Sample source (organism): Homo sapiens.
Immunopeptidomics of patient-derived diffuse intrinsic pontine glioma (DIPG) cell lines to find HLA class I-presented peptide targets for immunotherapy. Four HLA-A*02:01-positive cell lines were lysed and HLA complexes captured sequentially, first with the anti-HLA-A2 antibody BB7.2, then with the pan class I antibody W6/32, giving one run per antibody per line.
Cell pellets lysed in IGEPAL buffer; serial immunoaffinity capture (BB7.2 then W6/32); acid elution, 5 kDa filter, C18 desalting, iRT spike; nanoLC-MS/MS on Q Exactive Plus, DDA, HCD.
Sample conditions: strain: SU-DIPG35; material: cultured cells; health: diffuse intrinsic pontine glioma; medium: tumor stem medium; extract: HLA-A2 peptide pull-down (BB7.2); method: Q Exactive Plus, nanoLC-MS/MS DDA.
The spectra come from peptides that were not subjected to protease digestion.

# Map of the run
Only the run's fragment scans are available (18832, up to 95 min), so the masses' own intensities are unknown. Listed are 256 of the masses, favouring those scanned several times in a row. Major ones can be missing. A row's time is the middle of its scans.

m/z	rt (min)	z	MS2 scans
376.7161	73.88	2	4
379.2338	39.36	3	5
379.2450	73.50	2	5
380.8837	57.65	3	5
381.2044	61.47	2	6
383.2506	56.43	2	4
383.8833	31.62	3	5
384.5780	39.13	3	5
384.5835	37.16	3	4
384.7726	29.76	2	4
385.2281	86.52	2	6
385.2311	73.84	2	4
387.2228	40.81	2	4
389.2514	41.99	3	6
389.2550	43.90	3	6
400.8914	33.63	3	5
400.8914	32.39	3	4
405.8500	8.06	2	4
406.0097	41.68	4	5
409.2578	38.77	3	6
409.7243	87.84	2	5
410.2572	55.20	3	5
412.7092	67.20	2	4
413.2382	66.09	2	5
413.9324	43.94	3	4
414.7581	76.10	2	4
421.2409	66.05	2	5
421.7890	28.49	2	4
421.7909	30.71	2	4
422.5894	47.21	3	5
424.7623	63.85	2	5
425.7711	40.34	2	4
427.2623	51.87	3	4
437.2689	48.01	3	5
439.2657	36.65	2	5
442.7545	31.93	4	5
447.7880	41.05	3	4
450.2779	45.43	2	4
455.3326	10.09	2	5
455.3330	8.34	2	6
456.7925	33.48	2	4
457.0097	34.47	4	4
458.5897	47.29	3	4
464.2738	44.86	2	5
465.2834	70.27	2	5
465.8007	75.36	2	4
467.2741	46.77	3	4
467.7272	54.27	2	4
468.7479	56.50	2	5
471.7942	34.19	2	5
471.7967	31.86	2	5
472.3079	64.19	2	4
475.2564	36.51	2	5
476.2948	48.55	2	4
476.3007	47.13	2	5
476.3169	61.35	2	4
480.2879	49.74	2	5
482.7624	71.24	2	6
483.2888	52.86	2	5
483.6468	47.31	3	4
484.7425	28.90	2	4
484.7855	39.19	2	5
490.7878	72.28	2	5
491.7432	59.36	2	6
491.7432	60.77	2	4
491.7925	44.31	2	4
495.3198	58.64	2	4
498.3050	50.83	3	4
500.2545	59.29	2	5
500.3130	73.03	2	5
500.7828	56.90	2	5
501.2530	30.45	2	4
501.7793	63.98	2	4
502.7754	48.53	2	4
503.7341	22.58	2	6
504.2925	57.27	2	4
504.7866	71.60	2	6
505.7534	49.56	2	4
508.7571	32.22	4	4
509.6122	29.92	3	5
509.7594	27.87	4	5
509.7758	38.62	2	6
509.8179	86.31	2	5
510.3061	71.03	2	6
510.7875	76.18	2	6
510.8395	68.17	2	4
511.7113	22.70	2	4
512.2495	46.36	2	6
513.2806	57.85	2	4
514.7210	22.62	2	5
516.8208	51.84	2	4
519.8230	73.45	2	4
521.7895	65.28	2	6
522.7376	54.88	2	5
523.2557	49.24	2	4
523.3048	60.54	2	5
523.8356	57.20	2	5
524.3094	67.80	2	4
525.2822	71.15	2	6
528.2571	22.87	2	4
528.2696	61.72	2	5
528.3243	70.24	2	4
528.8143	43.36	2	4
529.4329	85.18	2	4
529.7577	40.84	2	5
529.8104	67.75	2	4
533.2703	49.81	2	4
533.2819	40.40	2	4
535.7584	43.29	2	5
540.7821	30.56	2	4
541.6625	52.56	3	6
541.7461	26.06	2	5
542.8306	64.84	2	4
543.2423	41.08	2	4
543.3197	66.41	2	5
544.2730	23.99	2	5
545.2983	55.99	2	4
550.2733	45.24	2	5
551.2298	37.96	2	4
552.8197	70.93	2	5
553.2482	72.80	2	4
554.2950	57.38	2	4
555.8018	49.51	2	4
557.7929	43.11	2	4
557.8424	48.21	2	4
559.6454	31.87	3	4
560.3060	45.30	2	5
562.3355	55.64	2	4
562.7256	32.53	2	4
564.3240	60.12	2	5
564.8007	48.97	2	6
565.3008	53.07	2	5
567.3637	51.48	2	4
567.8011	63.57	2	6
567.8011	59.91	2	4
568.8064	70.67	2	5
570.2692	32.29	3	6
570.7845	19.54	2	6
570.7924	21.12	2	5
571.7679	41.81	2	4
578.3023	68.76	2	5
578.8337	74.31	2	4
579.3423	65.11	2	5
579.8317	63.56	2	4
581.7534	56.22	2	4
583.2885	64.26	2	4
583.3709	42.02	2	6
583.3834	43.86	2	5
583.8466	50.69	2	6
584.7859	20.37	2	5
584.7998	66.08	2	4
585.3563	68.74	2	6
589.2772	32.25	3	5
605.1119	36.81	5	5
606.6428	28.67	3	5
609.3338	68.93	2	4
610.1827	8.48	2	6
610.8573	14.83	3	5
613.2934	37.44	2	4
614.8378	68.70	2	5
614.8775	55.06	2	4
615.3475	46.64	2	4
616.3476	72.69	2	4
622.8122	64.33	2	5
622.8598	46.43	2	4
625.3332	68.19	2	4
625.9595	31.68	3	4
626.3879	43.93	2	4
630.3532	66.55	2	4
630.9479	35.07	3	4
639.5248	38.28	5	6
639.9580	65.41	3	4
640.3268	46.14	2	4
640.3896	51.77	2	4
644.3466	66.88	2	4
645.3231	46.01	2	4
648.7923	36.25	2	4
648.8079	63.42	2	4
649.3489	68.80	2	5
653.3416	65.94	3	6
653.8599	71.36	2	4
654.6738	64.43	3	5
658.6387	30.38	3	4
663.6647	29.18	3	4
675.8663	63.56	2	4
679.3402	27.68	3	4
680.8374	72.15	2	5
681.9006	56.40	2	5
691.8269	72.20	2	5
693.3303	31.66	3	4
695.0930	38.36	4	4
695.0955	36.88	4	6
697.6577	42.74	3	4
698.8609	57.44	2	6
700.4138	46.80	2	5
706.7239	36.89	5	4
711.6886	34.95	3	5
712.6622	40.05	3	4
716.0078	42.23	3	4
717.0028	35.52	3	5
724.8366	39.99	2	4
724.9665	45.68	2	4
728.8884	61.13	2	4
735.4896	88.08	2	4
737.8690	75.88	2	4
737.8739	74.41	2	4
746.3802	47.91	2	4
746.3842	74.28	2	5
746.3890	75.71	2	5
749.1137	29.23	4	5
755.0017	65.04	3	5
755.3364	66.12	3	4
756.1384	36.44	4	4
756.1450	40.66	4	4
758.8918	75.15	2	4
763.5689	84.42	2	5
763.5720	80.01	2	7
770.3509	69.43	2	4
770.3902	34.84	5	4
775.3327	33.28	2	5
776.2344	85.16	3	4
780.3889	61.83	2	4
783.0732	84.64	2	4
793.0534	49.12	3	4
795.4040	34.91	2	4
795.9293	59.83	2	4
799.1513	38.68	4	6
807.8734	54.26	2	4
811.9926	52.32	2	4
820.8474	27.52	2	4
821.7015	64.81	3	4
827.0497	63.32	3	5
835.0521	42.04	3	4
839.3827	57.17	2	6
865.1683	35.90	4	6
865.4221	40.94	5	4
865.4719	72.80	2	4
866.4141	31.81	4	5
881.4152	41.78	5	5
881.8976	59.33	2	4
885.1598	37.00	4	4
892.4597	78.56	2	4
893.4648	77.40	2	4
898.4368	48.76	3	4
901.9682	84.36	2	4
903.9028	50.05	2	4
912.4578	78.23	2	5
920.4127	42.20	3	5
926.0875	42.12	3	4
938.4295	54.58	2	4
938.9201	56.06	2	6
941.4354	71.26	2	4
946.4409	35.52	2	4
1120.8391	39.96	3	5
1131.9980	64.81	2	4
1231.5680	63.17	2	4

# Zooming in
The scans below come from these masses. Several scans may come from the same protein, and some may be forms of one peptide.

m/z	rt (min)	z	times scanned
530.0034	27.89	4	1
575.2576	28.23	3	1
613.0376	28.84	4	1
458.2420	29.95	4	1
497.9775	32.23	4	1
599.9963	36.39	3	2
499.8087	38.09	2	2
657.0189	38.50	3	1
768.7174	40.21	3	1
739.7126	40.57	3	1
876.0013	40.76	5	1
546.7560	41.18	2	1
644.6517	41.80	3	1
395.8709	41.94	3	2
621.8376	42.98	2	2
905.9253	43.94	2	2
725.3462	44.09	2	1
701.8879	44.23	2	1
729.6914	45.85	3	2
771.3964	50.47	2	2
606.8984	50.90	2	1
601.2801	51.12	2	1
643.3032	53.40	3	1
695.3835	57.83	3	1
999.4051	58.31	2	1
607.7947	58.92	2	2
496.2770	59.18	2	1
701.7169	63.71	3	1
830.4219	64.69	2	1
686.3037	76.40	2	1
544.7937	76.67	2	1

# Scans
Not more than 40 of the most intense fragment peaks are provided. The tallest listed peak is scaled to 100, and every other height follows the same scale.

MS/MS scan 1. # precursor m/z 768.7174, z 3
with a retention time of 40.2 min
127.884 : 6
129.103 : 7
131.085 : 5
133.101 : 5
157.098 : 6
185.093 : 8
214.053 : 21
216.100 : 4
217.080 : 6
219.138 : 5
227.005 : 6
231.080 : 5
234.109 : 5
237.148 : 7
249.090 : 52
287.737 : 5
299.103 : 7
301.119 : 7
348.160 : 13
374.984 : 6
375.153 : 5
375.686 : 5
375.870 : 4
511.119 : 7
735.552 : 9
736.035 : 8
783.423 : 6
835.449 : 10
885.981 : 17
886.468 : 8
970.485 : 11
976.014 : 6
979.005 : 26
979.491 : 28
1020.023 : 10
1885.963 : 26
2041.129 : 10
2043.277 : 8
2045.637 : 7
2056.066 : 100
Labelled peaks: 2056.07 y18; 249.09 b2; 979.49 b17^2; 1885.96 y16; 979.01 y17^2; 885.98 y15^2; 348.16 b3; 970.49 b17-18^2; 835.45 y14^2; 1020.02 y18-17^2; 185.09 b2-64; 217.08 y2-17; 234.11 y2; 231.08 b2-18; 216.10 y2-18
Proposed peptide: TM[Oxidation]VADTPENLRLKQQSELQS
Reliability: probable
From: LIM and SH3 domain protein 1 (LASP1, Q14847)

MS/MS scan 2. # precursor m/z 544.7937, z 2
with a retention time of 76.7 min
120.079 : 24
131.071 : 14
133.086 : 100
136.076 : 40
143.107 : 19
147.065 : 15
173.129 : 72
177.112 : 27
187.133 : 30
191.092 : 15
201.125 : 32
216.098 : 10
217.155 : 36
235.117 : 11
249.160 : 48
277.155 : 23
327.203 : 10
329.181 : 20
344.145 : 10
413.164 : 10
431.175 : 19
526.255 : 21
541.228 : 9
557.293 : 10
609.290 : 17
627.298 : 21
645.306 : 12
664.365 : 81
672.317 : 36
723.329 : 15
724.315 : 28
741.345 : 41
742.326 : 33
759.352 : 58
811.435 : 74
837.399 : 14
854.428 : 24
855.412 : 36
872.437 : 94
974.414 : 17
Labelled peaks: 872.44 b8; 173.13 a2; 759.35 b7; 741.35 b7-18; 855.41 b8-17; 217.16 y2; 742.33 b7-17; 201.13 b2; 854.43 b8-18; 627.30 b6-18; 526.26 b5-18; 329.18 int(LTN); 431.18 b4; 645.31 b6; 327.20 int(NLV); 216.10 int(TN); 413.16 b4-18; 344.15 int(LDD)
Proposed peptide: SLDDLTNLVV
Reliability: confident
From: Insulin-degrading enzyme (IDE, P14735)

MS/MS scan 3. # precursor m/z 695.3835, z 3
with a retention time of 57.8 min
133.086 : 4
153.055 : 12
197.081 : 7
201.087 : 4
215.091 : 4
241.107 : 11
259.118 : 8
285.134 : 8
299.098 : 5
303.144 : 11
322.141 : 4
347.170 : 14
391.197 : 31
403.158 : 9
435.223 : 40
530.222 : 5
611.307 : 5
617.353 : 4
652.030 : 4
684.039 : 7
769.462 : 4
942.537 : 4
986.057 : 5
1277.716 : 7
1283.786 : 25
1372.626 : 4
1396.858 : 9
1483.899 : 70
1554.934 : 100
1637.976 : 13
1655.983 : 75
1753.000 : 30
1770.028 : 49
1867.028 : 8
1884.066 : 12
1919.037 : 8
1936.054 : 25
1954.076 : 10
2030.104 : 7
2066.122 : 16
Labelled peaks: 1554.93 y14; 1655.98 y15; 1483.90 y13; 1770.03 y16; 1753.00 y16-17; 1283.79 y11; 1637.98 y15-18; 1884.07 y17; 1954.08 y18-17; 1396.86 y12; 1867.03 y17-17; 986.06 y18^2; 530.22 b5; 942.54 y17^2; 769.46 y14-17^2; 201.09 b2
Proposed peptide: [Acetyl]-ASNNTASIAQARKLVEQLK
Reliability: probable
From: Guanine nucleotide-binding protein G(I)/G(S)/G(O) subunit gamma-2 (GNG2, P59768)

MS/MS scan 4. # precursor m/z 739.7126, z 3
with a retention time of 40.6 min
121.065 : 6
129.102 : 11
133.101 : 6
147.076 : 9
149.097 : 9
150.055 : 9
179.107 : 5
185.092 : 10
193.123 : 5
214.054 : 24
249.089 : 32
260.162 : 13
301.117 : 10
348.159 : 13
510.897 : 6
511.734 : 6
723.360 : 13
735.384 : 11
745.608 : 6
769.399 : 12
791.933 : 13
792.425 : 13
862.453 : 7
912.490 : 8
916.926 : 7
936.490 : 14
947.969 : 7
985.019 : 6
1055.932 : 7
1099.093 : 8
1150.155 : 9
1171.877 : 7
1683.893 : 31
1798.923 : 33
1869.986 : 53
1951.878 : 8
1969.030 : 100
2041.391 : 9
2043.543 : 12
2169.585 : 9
Compared with scan 1, this peptide measures about 87.01 Da lighter. The peaks in common include scan 1's b2 and b3. Shifted by that mass, divided by the ion's charge: scan 1's y14^2 to 791.93 (y13^2 here), y16 to 1798.92 (y15 here), y18 to 1969.03 (y17 here).
Labelled peaks: 1969.03 y17; 1798.92 y15; 249.09 b2; 1683.89 y14; 348.16 b3; 260.16 y2; 791.93 y13^2; 185.09 b2-64; 147.08 y1; 985.02 y17^2
Proposed peptide: TM[Oxidation]VADTPENLRLKQQSELQ
Reliability: probable
From: LIM and SH3 domain protein 1 (LASP1, Q14847)

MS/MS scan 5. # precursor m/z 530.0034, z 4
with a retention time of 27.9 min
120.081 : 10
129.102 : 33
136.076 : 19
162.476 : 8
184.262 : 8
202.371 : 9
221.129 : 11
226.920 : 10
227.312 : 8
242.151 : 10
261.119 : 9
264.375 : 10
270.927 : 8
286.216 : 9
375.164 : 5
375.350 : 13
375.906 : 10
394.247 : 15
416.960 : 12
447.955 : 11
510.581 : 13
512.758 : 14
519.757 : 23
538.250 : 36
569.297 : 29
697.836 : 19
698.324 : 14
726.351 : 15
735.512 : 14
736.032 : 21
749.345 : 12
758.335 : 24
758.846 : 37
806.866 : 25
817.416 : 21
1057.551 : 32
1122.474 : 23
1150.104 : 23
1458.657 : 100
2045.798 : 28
Labelled peaks: 1458.66 y12; 538.25 y14^3; 806.87 y14^2; 758.34 y13^2; 519.76 y9^2; 749.35 y13-18^2; 120.08 Imm-F; 261.12 y2
Proposed peptide: KTFQPGSWM[Oxidation]PRDGKSHNQ
Reliability: probable
From: NADH dehydrogenase [ubiquinone] 1 alpha subcomplex assembly factor 2 (NDUFAF2, Q8N183)

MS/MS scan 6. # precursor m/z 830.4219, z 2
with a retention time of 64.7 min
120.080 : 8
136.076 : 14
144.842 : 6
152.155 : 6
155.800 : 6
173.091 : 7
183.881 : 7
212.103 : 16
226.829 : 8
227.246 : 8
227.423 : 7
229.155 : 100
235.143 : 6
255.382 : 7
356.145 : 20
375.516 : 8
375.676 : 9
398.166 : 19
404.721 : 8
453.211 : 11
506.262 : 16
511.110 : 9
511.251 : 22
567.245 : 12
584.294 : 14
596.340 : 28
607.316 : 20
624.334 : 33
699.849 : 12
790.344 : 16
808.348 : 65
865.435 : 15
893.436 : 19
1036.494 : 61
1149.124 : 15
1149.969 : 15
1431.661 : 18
Labelled peaks: 229.16 y2; 1036.49 y10; 624.33 b6; 596.34 a6; 511.25 b5; 356.15 int(PEE); 398.17 b4; 1431.66 b14; 212.10 b2; 865.44 b9; 584.29 y5; 453.21 int(PGSPN)
Proposed peptide: PNGELLPGSPNPEEPI
Reliability: probable
From: Monocarboxylate transporter 8 (SLC16A2, P36021)

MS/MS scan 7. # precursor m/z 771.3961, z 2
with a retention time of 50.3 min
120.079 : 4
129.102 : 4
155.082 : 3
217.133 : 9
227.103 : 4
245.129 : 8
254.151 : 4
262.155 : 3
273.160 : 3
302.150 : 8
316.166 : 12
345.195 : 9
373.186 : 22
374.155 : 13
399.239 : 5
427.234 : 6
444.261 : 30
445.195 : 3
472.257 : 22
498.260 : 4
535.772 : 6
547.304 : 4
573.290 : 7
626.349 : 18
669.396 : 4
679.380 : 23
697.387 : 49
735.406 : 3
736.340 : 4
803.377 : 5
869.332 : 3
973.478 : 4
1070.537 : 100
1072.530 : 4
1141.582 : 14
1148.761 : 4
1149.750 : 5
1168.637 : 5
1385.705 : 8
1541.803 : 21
Labelled peaks: 1070.54 y10; 444.26 a5; 472.26 b5; 373.19 int(GPFA); 626.35 int(PGITEK); 1141.58 y11; 374.16 y3; 316.17 int(PFA); 217.13 int(PF-28); 1385.71 y13; 245.13 int(PF); 302.15 int(GPF); 573.29 y5; 535.77 y10^2; 803.38 y7; 1168.64 b12; 227.10 int(PE); 973.48 y9; 120.08 Imm-F; 498.26 int(PGITE); 129.10 a2; 254.15 b3; 445.20 y4; 155.08 int(GP)
Proposed peptide: VGPFAPGITEKAPEE
Reliability: confident
From: Perilipin-3 (PLIN3, O60664)

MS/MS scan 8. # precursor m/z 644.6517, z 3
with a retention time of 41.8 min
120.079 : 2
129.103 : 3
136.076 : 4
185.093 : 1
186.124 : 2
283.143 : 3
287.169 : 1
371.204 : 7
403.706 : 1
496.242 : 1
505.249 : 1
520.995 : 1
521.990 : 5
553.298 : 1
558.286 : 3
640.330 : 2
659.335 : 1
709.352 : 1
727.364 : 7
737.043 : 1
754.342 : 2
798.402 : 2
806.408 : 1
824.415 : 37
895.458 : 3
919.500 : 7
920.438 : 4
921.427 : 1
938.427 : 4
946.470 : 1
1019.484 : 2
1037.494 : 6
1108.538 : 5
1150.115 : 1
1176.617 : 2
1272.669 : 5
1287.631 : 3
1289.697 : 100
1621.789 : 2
Labelled peaks: 824.42 y8; 727.36 y7; 1037.49 b9; 1108.54 b10; 136.08 Imm-Y; 938.43 b8; 558.29 int(PSSTGK); 895.46 y9; 283.14 a2; 640.33 y6; 120.08 Imm-F; 754.34 b6; 1019.48 b9-18; 709.35 y7-18; 806.41 y8-18; 287.17 int(TGK); 403.71 y8-18^2; 553.30 y5
Proposed peptide: YFGKEEPSVAPSSTGKTF
Reliability: probable
From: NADH dehydrogenase [ubiquinone] 1 alpha subcomplex assembly factor 2 (NDUFAF2, Q8N183)

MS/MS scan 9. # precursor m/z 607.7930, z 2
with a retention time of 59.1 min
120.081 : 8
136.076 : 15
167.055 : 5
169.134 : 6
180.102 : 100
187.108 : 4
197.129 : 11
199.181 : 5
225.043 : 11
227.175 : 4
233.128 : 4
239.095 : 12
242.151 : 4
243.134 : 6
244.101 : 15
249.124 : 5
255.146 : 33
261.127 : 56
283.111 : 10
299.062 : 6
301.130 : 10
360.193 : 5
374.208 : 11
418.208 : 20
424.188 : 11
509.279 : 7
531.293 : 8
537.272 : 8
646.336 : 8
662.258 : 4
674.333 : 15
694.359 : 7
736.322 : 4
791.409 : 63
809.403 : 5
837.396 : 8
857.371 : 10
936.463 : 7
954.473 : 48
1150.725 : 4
Labelled peaks: 791.41 y6; 261.13 b2; 954.47 y7; 255.15 y2; 418.21 y3; 136.08 Imm-Y; 674.33 int(PYIYH); 197.13 b2-64; 374.21 int(PYI); 424.19 b3; 301.13 int(YH); 531.29 y4; 537.27 int(YPYI); 694.36 y5; 360.19 b3-64
Proposed peptide: LM[Oxidation]YPYIYHV
Reliability: confident
From: Constitutive coactivator of PPAR-gamma-like protein 2 (FAM120C, Q9NX05)

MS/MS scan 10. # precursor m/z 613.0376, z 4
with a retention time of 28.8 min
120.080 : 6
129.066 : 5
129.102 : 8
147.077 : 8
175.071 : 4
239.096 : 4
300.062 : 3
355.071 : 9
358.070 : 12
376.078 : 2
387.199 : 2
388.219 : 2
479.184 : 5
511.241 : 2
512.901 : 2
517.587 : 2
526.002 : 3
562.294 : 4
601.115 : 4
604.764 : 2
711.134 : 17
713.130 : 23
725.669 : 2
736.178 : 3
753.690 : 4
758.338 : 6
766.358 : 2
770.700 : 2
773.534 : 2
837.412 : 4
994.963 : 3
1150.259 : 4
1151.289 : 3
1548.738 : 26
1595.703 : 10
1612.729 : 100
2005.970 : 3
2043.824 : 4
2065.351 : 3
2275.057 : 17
Labelled peaks: 1612.73 y14; 1548.74 y14-64; 2275.06 y20; 1595.70 y14-17; 147.08 y1; 120.08 Imm-F; 758.34 y13^2; 129.07 y1-18; 562.29 b6; 837.41 b8; 175.07 b2; 994.96 y17^2; 511.24 y9-17^2; 388.22 int(TGKT)
Proposed peptide: SSTGKTFQPGSWM[Oxidation]PRDGKSHNQ
Reliability: probable
From: NADH dehydrogenase [ubiquinone] 1 alpha subcomplex assembly factor 2 (NDUFAF2, Q8N183)

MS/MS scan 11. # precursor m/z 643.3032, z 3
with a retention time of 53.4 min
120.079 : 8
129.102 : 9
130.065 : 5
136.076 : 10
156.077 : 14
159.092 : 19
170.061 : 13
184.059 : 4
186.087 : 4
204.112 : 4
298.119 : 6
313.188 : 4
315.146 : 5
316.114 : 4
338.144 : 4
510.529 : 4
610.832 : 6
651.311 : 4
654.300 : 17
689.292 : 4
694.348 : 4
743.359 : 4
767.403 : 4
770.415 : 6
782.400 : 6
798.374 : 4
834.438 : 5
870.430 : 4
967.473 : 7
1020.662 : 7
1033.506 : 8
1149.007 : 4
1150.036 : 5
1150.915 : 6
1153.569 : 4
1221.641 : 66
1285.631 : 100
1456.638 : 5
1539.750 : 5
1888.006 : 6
Labelled peaks: 159.09 Imm-W; 654.30 y5; 156.08 y1; 120.08 Imm-F; 967.47 y8; 298.12 b2-17; 782.40 y6; 1539.75 b12-18; 315.15 b2; 1153.57 y9; 798.37 y13-18^2; 186.09 y3^2; 743.36 y12^2
Proposed peptide: WQQGQFWGQKPWSQH
Reliability: confident
From: Heterogeneous nuclear ribonucleoprotein U (HNRNPU, Q00839)

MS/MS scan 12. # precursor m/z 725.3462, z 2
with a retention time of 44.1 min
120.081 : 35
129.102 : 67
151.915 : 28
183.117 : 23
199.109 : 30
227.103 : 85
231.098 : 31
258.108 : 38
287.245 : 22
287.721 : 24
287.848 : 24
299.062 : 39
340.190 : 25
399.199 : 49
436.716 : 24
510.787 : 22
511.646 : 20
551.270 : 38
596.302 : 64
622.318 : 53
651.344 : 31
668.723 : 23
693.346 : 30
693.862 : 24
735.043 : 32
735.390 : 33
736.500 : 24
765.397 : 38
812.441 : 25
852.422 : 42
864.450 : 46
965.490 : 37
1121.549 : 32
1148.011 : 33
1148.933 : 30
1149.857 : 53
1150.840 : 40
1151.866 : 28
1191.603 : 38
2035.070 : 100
Labelled peaks: 596.30 y12^2; 852.42 y9; 765.40 y8; 1191.60 y12; 965.49 y10; 231.10 a2; 651.34 y6
Proposed peptide: EEPELSGGPPHITS
Reliability: probable
From: Extended synaptotagmin-1 (ESYT1, Q9BSJ8)

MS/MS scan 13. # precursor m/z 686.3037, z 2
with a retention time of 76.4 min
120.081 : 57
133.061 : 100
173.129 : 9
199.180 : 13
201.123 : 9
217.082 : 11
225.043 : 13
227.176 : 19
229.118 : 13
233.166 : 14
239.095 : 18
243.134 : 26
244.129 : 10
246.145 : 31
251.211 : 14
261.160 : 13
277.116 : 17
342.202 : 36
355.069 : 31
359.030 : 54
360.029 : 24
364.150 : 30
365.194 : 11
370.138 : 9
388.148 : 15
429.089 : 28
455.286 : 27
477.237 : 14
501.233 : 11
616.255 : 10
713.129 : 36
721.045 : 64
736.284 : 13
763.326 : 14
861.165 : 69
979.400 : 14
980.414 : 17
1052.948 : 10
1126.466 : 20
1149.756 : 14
Labelled peaks: 133.06 y1; 120.08 Imm-F; 246.15 y2; 364.15 int(FSE); 1126.47 b10; 388.15 b4; 979.40 b9; 477.24 int(SEFL); 763.33 b7; 229.12 y2-17; 501.23 b5; 616.26 b6; 370.14 b4-18
Proposed peptide: SDGQLDFSEFLN
Reliability: confident
From: Protein S100-A11 (S100A11, P31949)

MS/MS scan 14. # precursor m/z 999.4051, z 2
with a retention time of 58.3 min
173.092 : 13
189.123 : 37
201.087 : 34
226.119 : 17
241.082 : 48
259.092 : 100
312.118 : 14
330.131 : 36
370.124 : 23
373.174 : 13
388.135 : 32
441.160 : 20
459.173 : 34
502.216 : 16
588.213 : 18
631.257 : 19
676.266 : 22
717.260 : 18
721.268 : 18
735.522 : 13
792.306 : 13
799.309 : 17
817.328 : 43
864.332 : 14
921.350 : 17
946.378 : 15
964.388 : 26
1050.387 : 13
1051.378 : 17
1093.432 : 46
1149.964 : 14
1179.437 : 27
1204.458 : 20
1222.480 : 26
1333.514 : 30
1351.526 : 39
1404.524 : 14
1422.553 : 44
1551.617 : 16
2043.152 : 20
Labelled peaks: 259.09 int(EE); 241.08 int(EE-18); 1093.43 b10; 1422.55 b13; 817.33 b8; 1351.53 b12; 189.12 y2; 330.13 int(AEE); 459.17 int(AEEE); 201.09 int(AE); 388.14 int(EEE); 1333.51 b12-18; 1222.48 b11; 964.39 b9; 370.12 int(EEE-18); 1204.46 b11-18; 631.26 b6; 799.31 b8-18; 226.12 b3-18; 1551.62 b14; 502.22 b5; 946.38 b9-18; 1404.52 b13-18; 312.12 int(AEE-18); 173.09 b2; 373.17 b4
Proposed peptide: ATAEEEGEFEEEAEEEVA
Reliability: confident
From: Tubulin beta-4B chain (TUBB4B, P68371)

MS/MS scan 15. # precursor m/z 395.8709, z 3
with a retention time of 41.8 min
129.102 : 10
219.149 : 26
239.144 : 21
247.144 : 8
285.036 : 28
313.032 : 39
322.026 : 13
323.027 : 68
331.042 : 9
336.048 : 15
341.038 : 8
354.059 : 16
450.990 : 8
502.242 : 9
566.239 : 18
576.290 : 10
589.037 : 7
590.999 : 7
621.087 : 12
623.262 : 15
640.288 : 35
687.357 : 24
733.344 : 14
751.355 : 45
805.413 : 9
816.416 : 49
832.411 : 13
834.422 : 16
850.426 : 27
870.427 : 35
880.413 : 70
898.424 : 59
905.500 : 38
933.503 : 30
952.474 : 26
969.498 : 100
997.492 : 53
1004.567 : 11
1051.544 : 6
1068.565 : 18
Labelled peaks: 969.50 a8; 880.41 b7-18; 898.42 b7; 997.49 b8; 751.36 b6; 870.43 a7; 687.36 b6-64; 566.24 b4; 834.42 b7-64; 623.26 b5; 733.34 b6-18; 502.24 b4-64
Proposed peptide: RM[Oxidation]FDGKFVVA
Reliability: confident
From: Serine/threonine-protein kinase Kist (UHMK1, Q8TAS1)

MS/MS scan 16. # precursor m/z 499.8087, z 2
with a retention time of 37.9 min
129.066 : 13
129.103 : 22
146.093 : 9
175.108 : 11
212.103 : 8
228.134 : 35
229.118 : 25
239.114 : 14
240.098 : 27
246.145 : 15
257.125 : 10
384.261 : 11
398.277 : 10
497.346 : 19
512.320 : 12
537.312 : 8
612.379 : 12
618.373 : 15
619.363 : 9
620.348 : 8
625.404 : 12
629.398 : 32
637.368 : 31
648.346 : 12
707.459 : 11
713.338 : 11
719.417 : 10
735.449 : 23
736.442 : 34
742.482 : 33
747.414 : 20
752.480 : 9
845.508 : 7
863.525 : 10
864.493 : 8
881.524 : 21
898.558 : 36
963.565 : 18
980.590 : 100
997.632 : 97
Labelled peaks: 228.13 y2-18; 736.44 b7-17; 742.48 y7; 629.40 y6; 637.37 b6-17; 240.10 b2-17; 229.12 y2-17; 735.45 b7-18; 881.52 b8; 246.15 y2; 239.11 b2-18; 384.26 int(GKVV); 398.28 int(IGKV); 257.13 b2; 864.49 b8-17; 537.31 b5-18
Proposed peptide: QQIGKVVQV
Reliability: confident
From: Ribosomal protein uL24-like (RPL26L1, Q9UNX3) (or a close relative)

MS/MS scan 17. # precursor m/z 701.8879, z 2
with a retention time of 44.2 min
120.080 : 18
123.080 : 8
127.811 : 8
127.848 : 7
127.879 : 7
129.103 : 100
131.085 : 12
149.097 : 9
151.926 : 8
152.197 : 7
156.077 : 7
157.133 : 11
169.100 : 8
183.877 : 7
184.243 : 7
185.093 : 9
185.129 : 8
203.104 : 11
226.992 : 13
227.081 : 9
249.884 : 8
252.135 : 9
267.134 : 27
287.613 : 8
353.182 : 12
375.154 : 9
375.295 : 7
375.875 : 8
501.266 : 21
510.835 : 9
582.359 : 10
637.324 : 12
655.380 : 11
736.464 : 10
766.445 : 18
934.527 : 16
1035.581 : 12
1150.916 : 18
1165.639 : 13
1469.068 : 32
Labelled peaks: 267.13 y2; 120.08 Imm-F; 766.45 b8; 934.53 b10; 637.32 y6; 353.18 int(PSPA); 1035.58 b11; 157.13 a2; 582.36 b6; 185.13 b2
Proposed peptide: AIKPATPSPATTTF
Reliability: probable
From: Zinc finger RNA-binding protein (ZFR, Q96KR1)

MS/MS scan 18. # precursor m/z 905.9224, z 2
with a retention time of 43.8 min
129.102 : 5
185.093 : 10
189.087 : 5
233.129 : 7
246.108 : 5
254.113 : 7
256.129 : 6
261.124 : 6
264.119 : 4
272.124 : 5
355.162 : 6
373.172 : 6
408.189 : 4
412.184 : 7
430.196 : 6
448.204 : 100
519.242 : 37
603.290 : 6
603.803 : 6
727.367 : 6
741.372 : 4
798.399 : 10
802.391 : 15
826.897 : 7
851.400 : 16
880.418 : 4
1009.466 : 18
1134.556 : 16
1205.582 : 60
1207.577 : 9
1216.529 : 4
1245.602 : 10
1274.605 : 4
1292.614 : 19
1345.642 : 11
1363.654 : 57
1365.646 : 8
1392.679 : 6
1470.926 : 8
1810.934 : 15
Labelled peaks: 448.20 y5; 1363.65 b13; 519.24 y6; 1292.61 b12; 1009.47 b9; 802.39 y9; 1345.64 b13-18; 1245.60 y13; 185.09 int(PS); 254.11 int(PSS-18); 826.90 y16^2; 233.13 int(PY-28); 256.13 b3; 1392.68 y14; 430.20 y5-18; 261.12 int(PY); 373.17 int(PSST); 272.12 int(PSS); 189.09 int(ST); 246.11 y3-18; 1274.61 b12-18; 264.12 y3; 408.19 int(PYF); 880.42 b8
Proposed peptide: SAPYFGKEEPSVAPSSTG
Reliability: confident
From: NADH dehydrogenase [ubiquinone] 1 alpha subcomplex assembly factor 2 (NDUFAF2, Q8N183)

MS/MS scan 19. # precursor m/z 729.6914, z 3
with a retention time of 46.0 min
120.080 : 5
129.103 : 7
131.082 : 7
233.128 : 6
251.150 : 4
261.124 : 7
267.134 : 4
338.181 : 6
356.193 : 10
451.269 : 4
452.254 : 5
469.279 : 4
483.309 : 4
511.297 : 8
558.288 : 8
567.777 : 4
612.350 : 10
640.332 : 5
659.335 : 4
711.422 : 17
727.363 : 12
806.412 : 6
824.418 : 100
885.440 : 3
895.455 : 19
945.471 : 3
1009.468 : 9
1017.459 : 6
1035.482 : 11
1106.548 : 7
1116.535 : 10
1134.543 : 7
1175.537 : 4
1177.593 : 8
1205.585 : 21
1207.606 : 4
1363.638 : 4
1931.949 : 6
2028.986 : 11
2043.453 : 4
Against scan 8, the neutral mass is about 255.12 Da heavier. The peaks in common include scan 8's y6, y7, y8 and y9. Moved by the same mass: that scan's b6 to 1009.47 (b9 here).
Labelled peaks: 824.42 y8; 895.46 y9; 727.36 y7; 2028.99 y19; 1009.47 b9; 558.29 int(PSSTGK); 261.12 int(PY); 131.08 a2; 1931.95 y18; 233.13 int(PY-28); 806.41 y8-18; 640.33 y6; 120.08 Imm-F; 452.25 y4; 1175.54 b11-18; 267.13 y2
Proposed peptide: SAPYFGKEEPSVAPSSTGKTF
Reliability: probable
From: NADH dehydrogenase [ubiquinone] 1 alpha subcomplex assembly factor 2 (NDUFAF2, Q8N183)

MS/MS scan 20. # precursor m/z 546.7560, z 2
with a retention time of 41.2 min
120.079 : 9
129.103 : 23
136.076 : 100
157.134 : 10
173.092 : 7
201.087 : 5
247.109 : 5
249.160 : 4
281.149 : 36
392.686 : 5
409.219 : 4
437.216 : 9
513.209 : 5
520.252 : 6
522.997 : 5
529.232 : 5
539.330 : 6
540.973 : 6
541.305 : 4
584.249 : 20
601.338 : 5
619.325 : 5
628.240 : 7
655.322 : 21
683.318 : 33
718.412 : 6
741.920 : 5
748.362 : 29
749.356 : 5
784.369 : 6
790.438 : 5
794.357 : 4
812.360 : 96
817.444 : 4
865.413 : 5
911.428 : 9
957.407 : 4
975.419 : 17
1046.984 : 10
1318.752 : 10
Labelled peaks: 136.08 Imm-Y; 812.36 b7; 281.15 y2; 683.32 b6; 748.36 b7-64; 655.32 a6; 584.25 b5; 975.42 b8; 157.13 a2; 911.43 b8-64; 437.22 b4; 520.25 b5-64; 784.37 a7; 513.21 int(LDHM[Oxidation]); 247.11 int(M[Oxidation]V); 794.36 b7-18; 409.22 a4; 957.41 b8-18
Proposed peptide: ALDHM[Oxidation]VEYV
Reliability: confident
From: Perilipin-3 (PLIN3, O60664)

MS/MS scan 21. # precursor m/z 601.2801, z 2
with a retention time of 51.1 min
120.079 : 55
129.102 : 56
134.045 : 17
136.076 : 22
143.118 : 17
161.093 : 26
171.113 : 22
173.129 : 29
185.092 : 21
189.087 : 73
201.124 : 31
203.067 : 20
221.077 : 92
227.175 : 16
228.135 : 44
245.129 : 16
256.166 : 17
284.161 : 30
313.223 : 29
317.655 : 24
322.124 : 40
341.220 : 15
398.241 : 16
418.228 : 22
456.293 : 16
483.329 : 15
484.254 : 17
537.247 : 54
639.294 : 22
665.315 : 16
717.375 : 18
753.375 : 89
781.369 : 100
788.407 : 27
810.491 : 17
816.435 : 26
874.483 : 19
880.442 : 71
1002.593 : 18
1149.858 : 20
Labelled peaks: 781.37 b6; 221.08 y2; 753.38 a6; 880.44 b7; 120.08 Imm-F; 537.25 b4; 322.12 y3; 816.44 b7-64; 317.66 b5^2; 203.07 y2-18; 717.38 b6-64; 134.05 y1; 665.32 y6
Proposed peptide: M[Oxidation]KFNPFVTSD
Reliability: confident
From: Ribosomal protein uL24-like (RPL26L1, Q9UNX3) (or a close relative)

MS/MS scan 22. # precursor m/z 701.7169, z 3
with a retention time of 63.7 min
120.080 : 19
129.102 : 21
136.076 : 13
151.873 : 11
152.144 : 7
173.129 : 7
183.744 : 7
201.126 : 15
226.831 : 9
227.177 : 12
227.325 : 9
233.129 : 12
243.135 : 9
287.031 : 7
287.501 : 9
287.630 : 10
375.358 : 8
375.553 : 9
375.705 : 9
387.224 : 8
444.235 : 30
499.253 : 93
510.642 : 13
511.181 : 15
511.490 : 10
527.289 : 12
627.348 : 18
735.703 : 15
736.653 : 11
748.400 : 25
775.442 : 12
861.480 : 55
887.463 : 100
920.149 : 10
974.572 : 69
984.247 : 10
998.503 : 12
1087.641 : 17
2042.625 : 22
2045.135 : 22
Labelled peaks: 887.46 y8; 499.25 y5; 974.57 b9; 861.48 b8; 444.24 y8^2; 748.40 b7; 120.08 Imm-F; 627.35 y6; 1087.64 b10; 136.08 Imm-Y; 227.18 int(LL); 998.50 y9-18; 243.14 int(LE)
Proposed peptide: KVNTFSALLLEPYKPPSAQ
Reliability: probable
From: ATPase GET3 (GET3, O43681)

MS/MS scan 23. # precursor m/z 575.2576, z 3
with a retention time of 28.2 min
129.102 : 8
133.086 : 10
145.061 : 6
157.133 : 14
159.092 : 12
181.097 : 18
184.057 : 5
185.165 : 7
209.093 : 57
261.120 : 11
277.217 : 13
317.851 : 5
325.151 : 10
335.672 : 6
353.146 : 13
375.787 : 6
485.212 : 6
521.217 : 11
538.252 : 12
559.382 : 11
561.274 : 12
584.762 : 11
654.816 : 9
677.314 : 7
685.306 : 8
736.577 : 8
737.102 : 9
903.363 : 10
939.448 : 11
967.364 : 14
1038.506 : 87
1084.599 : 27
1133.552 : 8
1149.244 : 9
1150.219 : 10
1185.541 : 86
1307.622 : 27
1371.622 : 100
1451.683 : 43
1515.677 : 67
Labelled peaks: 1371.62 y11; 1038.51 y9; 1185.54 y10; 1515.68 y13; 209.09 b2; 1451.68 y13-64; 1307.62 y11-64; 181.10 a2; 353.15 b4; 538.25 y14^3; 159.09 Imm-W; 521.22 b5-18; 261.12 y2; 584.76 y10-17^2; 325.15 a4; 677.31 y11-18^2; 145.06 int(GS); 485.21 y4; 335.67 y6^2
Proposed peptide: [Gln->pyro-Glu]-QPGSWM[Oxidation]PRDGKSHNQ
Reliability: confident
From: NADH dehydrogenase [ubiquinone] 1 alpha subcomplex assembly factor 2 (NDUFAF2, Q8N183)

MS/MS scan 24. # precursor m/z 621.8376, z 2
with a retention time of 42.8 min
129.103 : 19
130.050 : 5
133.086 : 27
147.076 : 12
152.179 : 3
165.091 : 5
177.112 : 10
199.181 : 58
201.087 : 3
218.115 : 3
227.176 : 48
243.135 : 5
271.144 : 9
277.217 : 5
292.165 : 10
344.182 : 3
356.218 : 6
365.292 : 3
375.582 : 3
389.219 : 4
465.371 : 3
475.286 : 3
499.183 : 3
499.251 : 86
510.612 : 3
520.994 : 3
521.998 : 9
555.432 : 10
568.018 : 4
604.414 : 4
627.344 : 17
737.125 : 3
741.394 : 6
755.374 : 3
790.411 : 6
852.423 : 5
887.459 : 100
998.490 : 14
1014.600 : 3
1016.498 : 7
Against scan 22, this peptide measures about 860.47 Da lighter. The peaks in common include that scan's y5, y6 and y8. Moved by the same mass: scan 22's b10 to 227.18 (b2 here).
Labelled peaks: 887.46 y8; 499.25 y5; 199.18 a2; 227.18 b2; 627.34 y6; 998.49 y9-18; 147.08 y1; 292.17 int(YK); 1016.50 y9; 790.41 y7; 356.22 b3; 130.05 y1-17; 243.14 int(LE); 389.22 int(PYK); 218.12 y2; 201.09 y2-17
Proposed peptide: LLEPYKPPSAQ
Reliability: confident
From: ATPase GET3 (GET3, O43681)

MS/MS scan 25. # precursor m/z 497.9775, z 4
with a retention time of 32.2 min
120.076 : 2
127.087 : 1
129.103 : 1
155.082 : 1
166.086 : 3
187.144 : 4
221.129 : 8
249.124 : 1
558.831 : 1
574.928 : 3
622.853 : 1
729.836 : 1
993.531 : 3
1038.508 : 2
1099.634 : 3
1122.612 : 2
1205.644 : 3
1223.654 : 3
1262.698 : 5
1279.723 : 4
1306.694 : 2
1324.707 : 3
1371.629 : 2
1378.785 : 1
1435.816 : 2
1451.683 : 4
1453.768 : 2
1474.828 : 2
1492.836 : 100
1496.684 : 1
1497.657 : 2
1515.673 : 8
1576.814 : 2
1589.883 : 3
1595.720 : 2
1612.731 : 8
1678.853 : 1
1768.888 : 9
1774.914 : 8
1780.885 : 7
Relative to scan 23, this peptide measures about 265.13 Da heavier. The peaks in common include scan 23's y9, y11 and y13.
Labelled peaks: 221.13 a2; 1515.67 y13; 1612.73 y14; 1451.68 y13-64; 1038.51 y9; 1371.63 y11; 1595.72 y14-17; 1497.66 y13-18; 249.12 b2; 729.84 y12^2
Proposed peptide: TFQPGSWM[Oxidation]PRDGKSHNQ
Reliability: probable
From: NADH dehydrogenase [ubiquinone] 1 alpha subcomplex assembly factor 2 (NDUFAF2, Q8N183)

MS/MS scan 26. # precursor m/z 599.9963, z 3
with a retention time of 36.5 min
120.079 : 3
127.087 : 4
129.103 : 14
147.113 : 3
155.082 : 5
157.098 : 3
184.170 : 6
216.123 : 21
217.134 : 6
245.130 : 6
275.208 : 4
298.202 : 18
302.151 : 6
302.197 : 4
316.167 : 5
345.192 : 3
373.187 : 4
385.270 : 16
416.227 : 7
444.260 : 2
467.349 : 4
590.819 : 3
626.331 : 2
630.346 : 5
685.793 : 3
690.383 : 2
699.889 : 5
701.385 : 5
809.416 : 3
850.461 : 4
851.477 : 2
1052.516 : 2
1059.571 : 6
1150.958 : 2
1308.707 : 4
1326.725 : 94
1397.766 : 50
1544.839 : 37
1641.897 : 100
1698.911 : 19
Against scan 7, this peptide measures about 256.19 Da heavier. Shifted by that mass: that scan's y3 to 630.35 (y5 here), y4 to 701.39 (y6 here), y7 to 1059.57 (y9 here), y10 to 1326.73 (y12 here), y11 to 1397.77 (y13 here).
Labelled peaks: 1641.90 y15; 1326.73 y12; 1397.77 y13; 1544.84 y14; 1698.91 y16; 129.10 a2; 217.13 int(PF-28); 245.13 int(PF); 1059.57 y9; 302.15 int(GPF); 701.39 y6; 155.08 int(GP); 316.17 int(PFA); 630.35 y5; 127.09 int(GP-28); 1308.71 y12-18; 373.19 int(GPFA); 275.21 y2; 120.08 Imm-F; 147.11 y1; 157.10 b2; 690.38 y13-18^2; 626.33 b7
Proposed peptide: VGPFAPGITEKAPEEKK
Reliability: confident
From: Perilipin-3 (PLIN3, O60664)

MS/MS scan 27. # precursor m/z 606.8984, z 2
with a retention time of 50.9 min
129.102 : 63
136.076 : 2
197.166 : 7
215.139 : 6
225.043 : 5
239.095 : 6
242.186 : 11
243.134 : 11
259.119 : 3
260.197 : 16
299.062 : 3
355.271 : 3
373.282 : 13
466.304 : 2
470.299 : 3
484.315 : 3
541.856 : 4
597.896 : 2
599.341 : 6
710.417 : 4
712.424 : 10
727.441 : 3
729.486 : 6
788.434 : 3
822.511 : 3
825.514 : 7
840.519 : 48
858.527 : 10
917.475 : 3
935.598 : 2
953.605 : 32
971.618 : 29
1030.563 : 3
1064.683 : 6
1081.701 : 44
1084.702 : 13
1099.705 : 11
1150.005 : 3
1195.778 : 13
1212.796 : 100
Labelled peaks: 1212.80 p; 840.52 b7; 1081.70 b9; 953.61 b8; 971.62 y8; 260.20 y2; 373.28 y3; 1084.70 y9; 243.13 int(IE); 242.19 b2; 858.53 y7; 215.14 int(IE-28); 1064.68 b9-17; 729.49 y6; 822.51 b7-18; 484.32 b4; 355.27 b3; 470.30 y4-18; 597.90 p-18^2; 466.30 b4-18; 935.60 b8-18
Proposed peptide: KLIEKLDIKL
Reliability: confident
From: Elongation factor 2 (EEF2, P13639)

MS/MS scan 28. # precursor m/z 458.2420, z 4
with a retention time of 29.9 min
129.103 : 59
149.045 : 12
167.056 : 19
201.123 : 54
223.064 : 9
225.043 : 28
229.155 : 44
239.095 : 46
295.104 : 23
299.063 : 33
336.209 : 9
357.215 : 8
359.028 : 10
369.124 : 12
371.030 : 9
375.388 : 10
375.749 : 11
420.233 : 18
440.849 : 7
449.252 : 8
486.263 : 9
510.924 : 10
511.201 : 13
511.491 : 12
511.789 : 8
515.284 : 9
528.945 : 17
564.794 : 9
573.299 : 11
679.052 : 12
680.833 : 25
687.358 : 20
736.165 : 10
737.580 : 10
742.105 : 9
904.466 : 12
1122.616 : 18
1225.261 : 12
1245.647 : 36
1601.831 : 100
Labelled peaks: 1601.83 b14; 201.12 a2; 229.16 y2; 1245.65 y11; 680.83 y12^2; 336.21 y6^2; 515.28 y9^2; 357.22 b3; 449.25 y8-17^2
Proposed peptide: DIKLDSEDKDKEGKPL
Reliability: probable
From: Elongation factor 2 (EEF2, P13639)

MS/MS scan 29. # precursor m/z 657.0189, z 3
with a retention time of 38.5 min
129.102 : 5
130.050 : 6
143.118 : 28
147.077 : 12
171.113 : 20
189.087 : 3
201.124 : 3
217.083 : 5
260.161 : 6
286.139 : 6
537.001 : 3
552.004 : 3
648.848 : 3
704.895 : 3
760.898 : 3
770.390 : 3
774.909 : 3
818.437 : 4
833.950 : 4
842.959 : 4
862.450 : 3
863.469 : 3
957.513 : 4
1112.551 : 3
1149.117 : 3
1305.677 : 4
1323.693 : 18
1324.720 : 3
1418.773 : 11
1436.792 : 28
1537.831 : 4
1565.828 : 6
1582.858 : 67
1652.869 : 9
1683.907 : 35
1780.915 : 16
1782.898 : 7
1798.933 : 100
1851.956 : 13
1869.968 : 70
Compared with scan 4, this peptide measures about 248.08 Da lighter. Recurring here: that scan's y1, y2, y14 and y15.
Labelled peaks: 1798.93 y15; 1869.97 y16; 1582.86 y13; 1683.91 y14; 143.12 a2; 171.11 b2; 1780.92 y15-18; 1851.96 y16-18; 147.08 y1; 130.05 y1-17; 260.16 y2; 286.14 b3; 1565.83 y13-17; 217.08 int(DT); 833.95 y14-17^2; 189.09 int(DT-28)
Proposed peptide: VADTPENLRLKQQSELQ
Reliability: probable
From: LIM and SH3 domain protein 1 (LASP1, Q14847)

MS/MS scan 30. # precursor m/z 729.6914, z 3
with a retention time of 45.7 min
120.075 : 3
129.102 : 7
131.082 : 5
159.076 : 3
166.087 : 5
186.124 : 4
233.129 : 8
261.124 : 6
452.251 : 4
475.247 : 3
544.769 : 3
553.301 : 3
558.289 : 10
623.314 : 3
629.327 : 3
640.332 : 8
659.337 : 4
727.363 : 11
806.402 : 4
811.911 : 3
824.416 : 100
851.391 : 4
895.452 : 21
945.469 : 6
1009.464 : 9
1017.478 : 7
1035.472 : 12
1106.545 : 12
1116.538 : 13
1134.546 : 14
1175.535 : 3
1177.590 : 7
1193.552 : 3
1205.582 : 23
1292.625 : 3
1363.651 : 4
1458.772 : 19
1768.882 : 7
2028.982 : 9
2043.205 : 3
Same precursor as scan 19 and at about the same time. Recurring here: scan 19's b9, y4, y6, y7, y8, y9 and y19.
Labelled peaks: 824.42 y8; 895.45 y9; 727.36 y7; 558.29 int(PSSTGK); 2028.98 y19; 1009.46 b9; 233.13 int(PY-28); 640.33 y6; 1768.88 y17; 261.12 int(PY); 166.09 y1; 131.08 a2; 452.25 y4; 806.40 y8-18; 186.12 int(GK); 1363.65 b13; 553.30 y5; 1193.55 b11; 1175.54 b11-18; 159.08 b2; 1292.63 b12
Proposed peptide: SAPYFGKEEPSVAPSSTGKTF
Reliability: confident
From: NADH dehydrogenase [ubiquinone] 1 alpha subcomplex assembly factor 2 (NDUFAF2, Q8N183)

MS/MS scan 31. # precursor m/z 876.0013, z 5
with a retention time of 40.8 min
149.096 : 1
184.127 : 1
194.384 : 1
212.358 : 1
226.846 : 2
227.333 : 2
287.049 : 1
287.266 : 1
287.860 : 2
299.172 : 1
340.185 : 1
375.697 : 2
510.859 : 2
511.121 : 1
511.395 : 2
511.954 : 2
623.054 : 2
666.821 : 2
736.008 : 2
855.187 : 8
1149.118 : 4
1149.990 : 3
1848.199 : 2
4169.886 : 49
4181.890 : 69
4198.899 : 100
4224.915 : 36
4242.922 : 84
Labelled peaks: none
Proposed peptide: no peptide assigned

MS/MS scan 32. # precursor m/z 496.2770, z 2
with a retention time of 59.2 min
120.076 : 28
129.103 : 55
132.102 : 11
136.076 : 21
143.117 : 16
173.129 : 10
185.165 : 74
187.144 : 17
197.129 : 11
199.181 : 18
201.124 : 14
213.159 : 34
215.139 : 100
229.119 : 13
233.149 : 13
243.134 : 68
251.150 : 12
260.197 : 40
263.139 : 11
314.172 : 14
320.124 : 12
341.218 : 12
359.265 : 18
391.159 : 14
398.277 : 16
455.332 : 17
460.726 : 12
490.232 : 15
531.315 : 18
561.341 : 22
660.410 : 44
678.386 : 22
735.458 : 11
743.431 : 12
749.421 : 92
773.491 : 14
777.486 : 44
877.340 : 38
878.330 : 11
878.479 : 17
Labelled peaks: 215.14 a2; 749.42 y7; 243.13 b2; 260.20 y2; 678.39 y6; 359.27 y3; 531.32 y5; 391.16 int(AFGD); 314.17 b3; 320.12 int(FGD); 132.10 y1
Proposed peptide: LEAFGDVKL
Reliability: confident
From: Hydroxymethylglutaryl-CoA synthase, cytoplasmic (HMGCS1, Q01581)

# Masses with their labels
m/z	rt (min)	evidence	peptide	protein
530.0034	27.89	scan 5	KTFQPGSWM[Oxidation]PRDGKSHNQ	NDUFAF2
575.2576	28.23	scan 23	[Gln->pyro-Glu]-QPGSWM[Oxidation]PRDGKSHNQ	NDUFAF2
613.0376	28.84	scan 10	SSTGKTFQPGSWM[Oxidation]PRDGKSHNQ	NDUFAF2
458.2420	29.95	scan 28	DIKLDSEDKDKEGKPL	EEF2
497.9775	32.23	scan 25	TFQPGSWM[Oxidation]PRDGKSHNQ	NDUFAF2
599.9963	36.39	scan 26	VGPFAPGITEKAPEEKK	PLIN3
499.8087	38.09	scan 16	QQIGKVVQV	RPL26L1 (or a close relative)
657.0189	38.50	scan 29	VADTPENLRLKQQSELQ	LASP1
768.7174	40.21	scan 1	TM[Oxidation]VADTPENLRLKQQSELQS	LASP1
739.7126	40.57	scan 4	TM[Oxidation]VADTPENLRLKQQSELQ	LASP1
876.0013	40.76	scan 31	no label	-
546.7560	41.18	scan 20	ALDHM[Oxidation]VEYV	PLIN3
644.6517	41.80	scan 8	YFGKEEPSVAPSSTGKTF	NDUFAF2
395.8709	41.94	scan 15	RM[Oxidation]FDGKFVVA	UHMK1
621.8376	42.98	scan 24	LLEPYKPPSAQ	GET3
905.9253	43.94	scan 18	SAPYFGKEEPSVAPSSTG	NDUFAF2
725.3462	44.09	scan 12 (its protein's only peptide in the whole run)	EEPELSGGPPHITS	ESYT1 (rests on one peptide)
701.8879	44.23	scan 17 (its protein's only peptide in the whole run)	AIKPATPSPATTTF	ZFR (rests on one peptide)
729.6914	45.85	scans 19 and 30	SAPYFGKEEPSVAPSSTGKTF	NDUFAF2
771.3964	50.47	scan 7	VGPFAPGITEKAPEE	PLIN3
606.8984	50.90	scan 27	KLIEKLDIKL	EEF2
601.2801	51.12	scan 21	M[Oxidation]KFNPFVTSD	RPL26L1 (or a close relative)
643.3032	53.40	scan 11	WQQGQFWGQKPWSQH	HNRNPU
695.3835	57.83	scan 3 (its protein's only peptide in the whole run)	[Acetyl]-ASNNTASIAQARKLVEQLK	GNG2 (rests on one peptide)
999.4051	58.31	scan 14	ATAEEEGEFEEEAEEEVA	TUBB4B
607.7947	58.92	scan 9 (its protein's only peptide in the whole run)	LM[Oxidation]YPYIYHV	FAM120C (rests on one peptide)
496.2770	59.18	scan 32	LEAFGDVKL	HMGCS1
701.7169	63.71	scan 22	KVNTFSALLLEPYKPPSAQ	GET3
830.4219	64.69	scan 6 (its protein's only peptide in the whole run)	PNGELLPGSPNPEEPI	SLC16A2 (rests on one peptide)
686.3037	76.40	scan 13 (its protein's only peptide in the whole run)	SDGQLDFSEFLN	S100A11 (rests on one peptide)
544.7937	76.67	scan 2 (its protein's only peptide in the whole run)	SLDDLTNLVV	IDE (rests on one peptide)

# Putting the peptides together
- Scans 1, 4 and 29: 3 peptides of LIM and SH3 domain protein 1 (LASP1, Q14847). These scans cover residues 63-82 of its 261 residues.
- Scans 5, 8, 10, 18, 19, 23, 25 and 30: 7 peptides of NADH dehydrogenase [ubiquinone] 1 alpha subcomplex assembly factor 2 (NDUFAF2, Q8N183). These scans cover residues 134-169 of its 169 residues.
- Scans 7, 20 and 26: 3 peptides of Perilipin-3 (PLIN3, O60664). These scans cover residues 400-408 and 418-434 of its 434 residues.
- Scans 16 and 21: 2 peptides of Ribosomal protein uL24-like (RPL26L1, Q9UNX3). These scans cover residues 1-10 and 65-73 of its 145 residues. Each could also come from a close relative.
- Scans 22 and 24: 2 peptides of ATPase GET3 (GET3, O43681). These scans cover residues 330-348 of its 348 residues.
- Scans 27 and 28: 2 peptides of Elongation factor 2 (EEF2, P13639). These scans cover residues 314-335 of its 858 residues.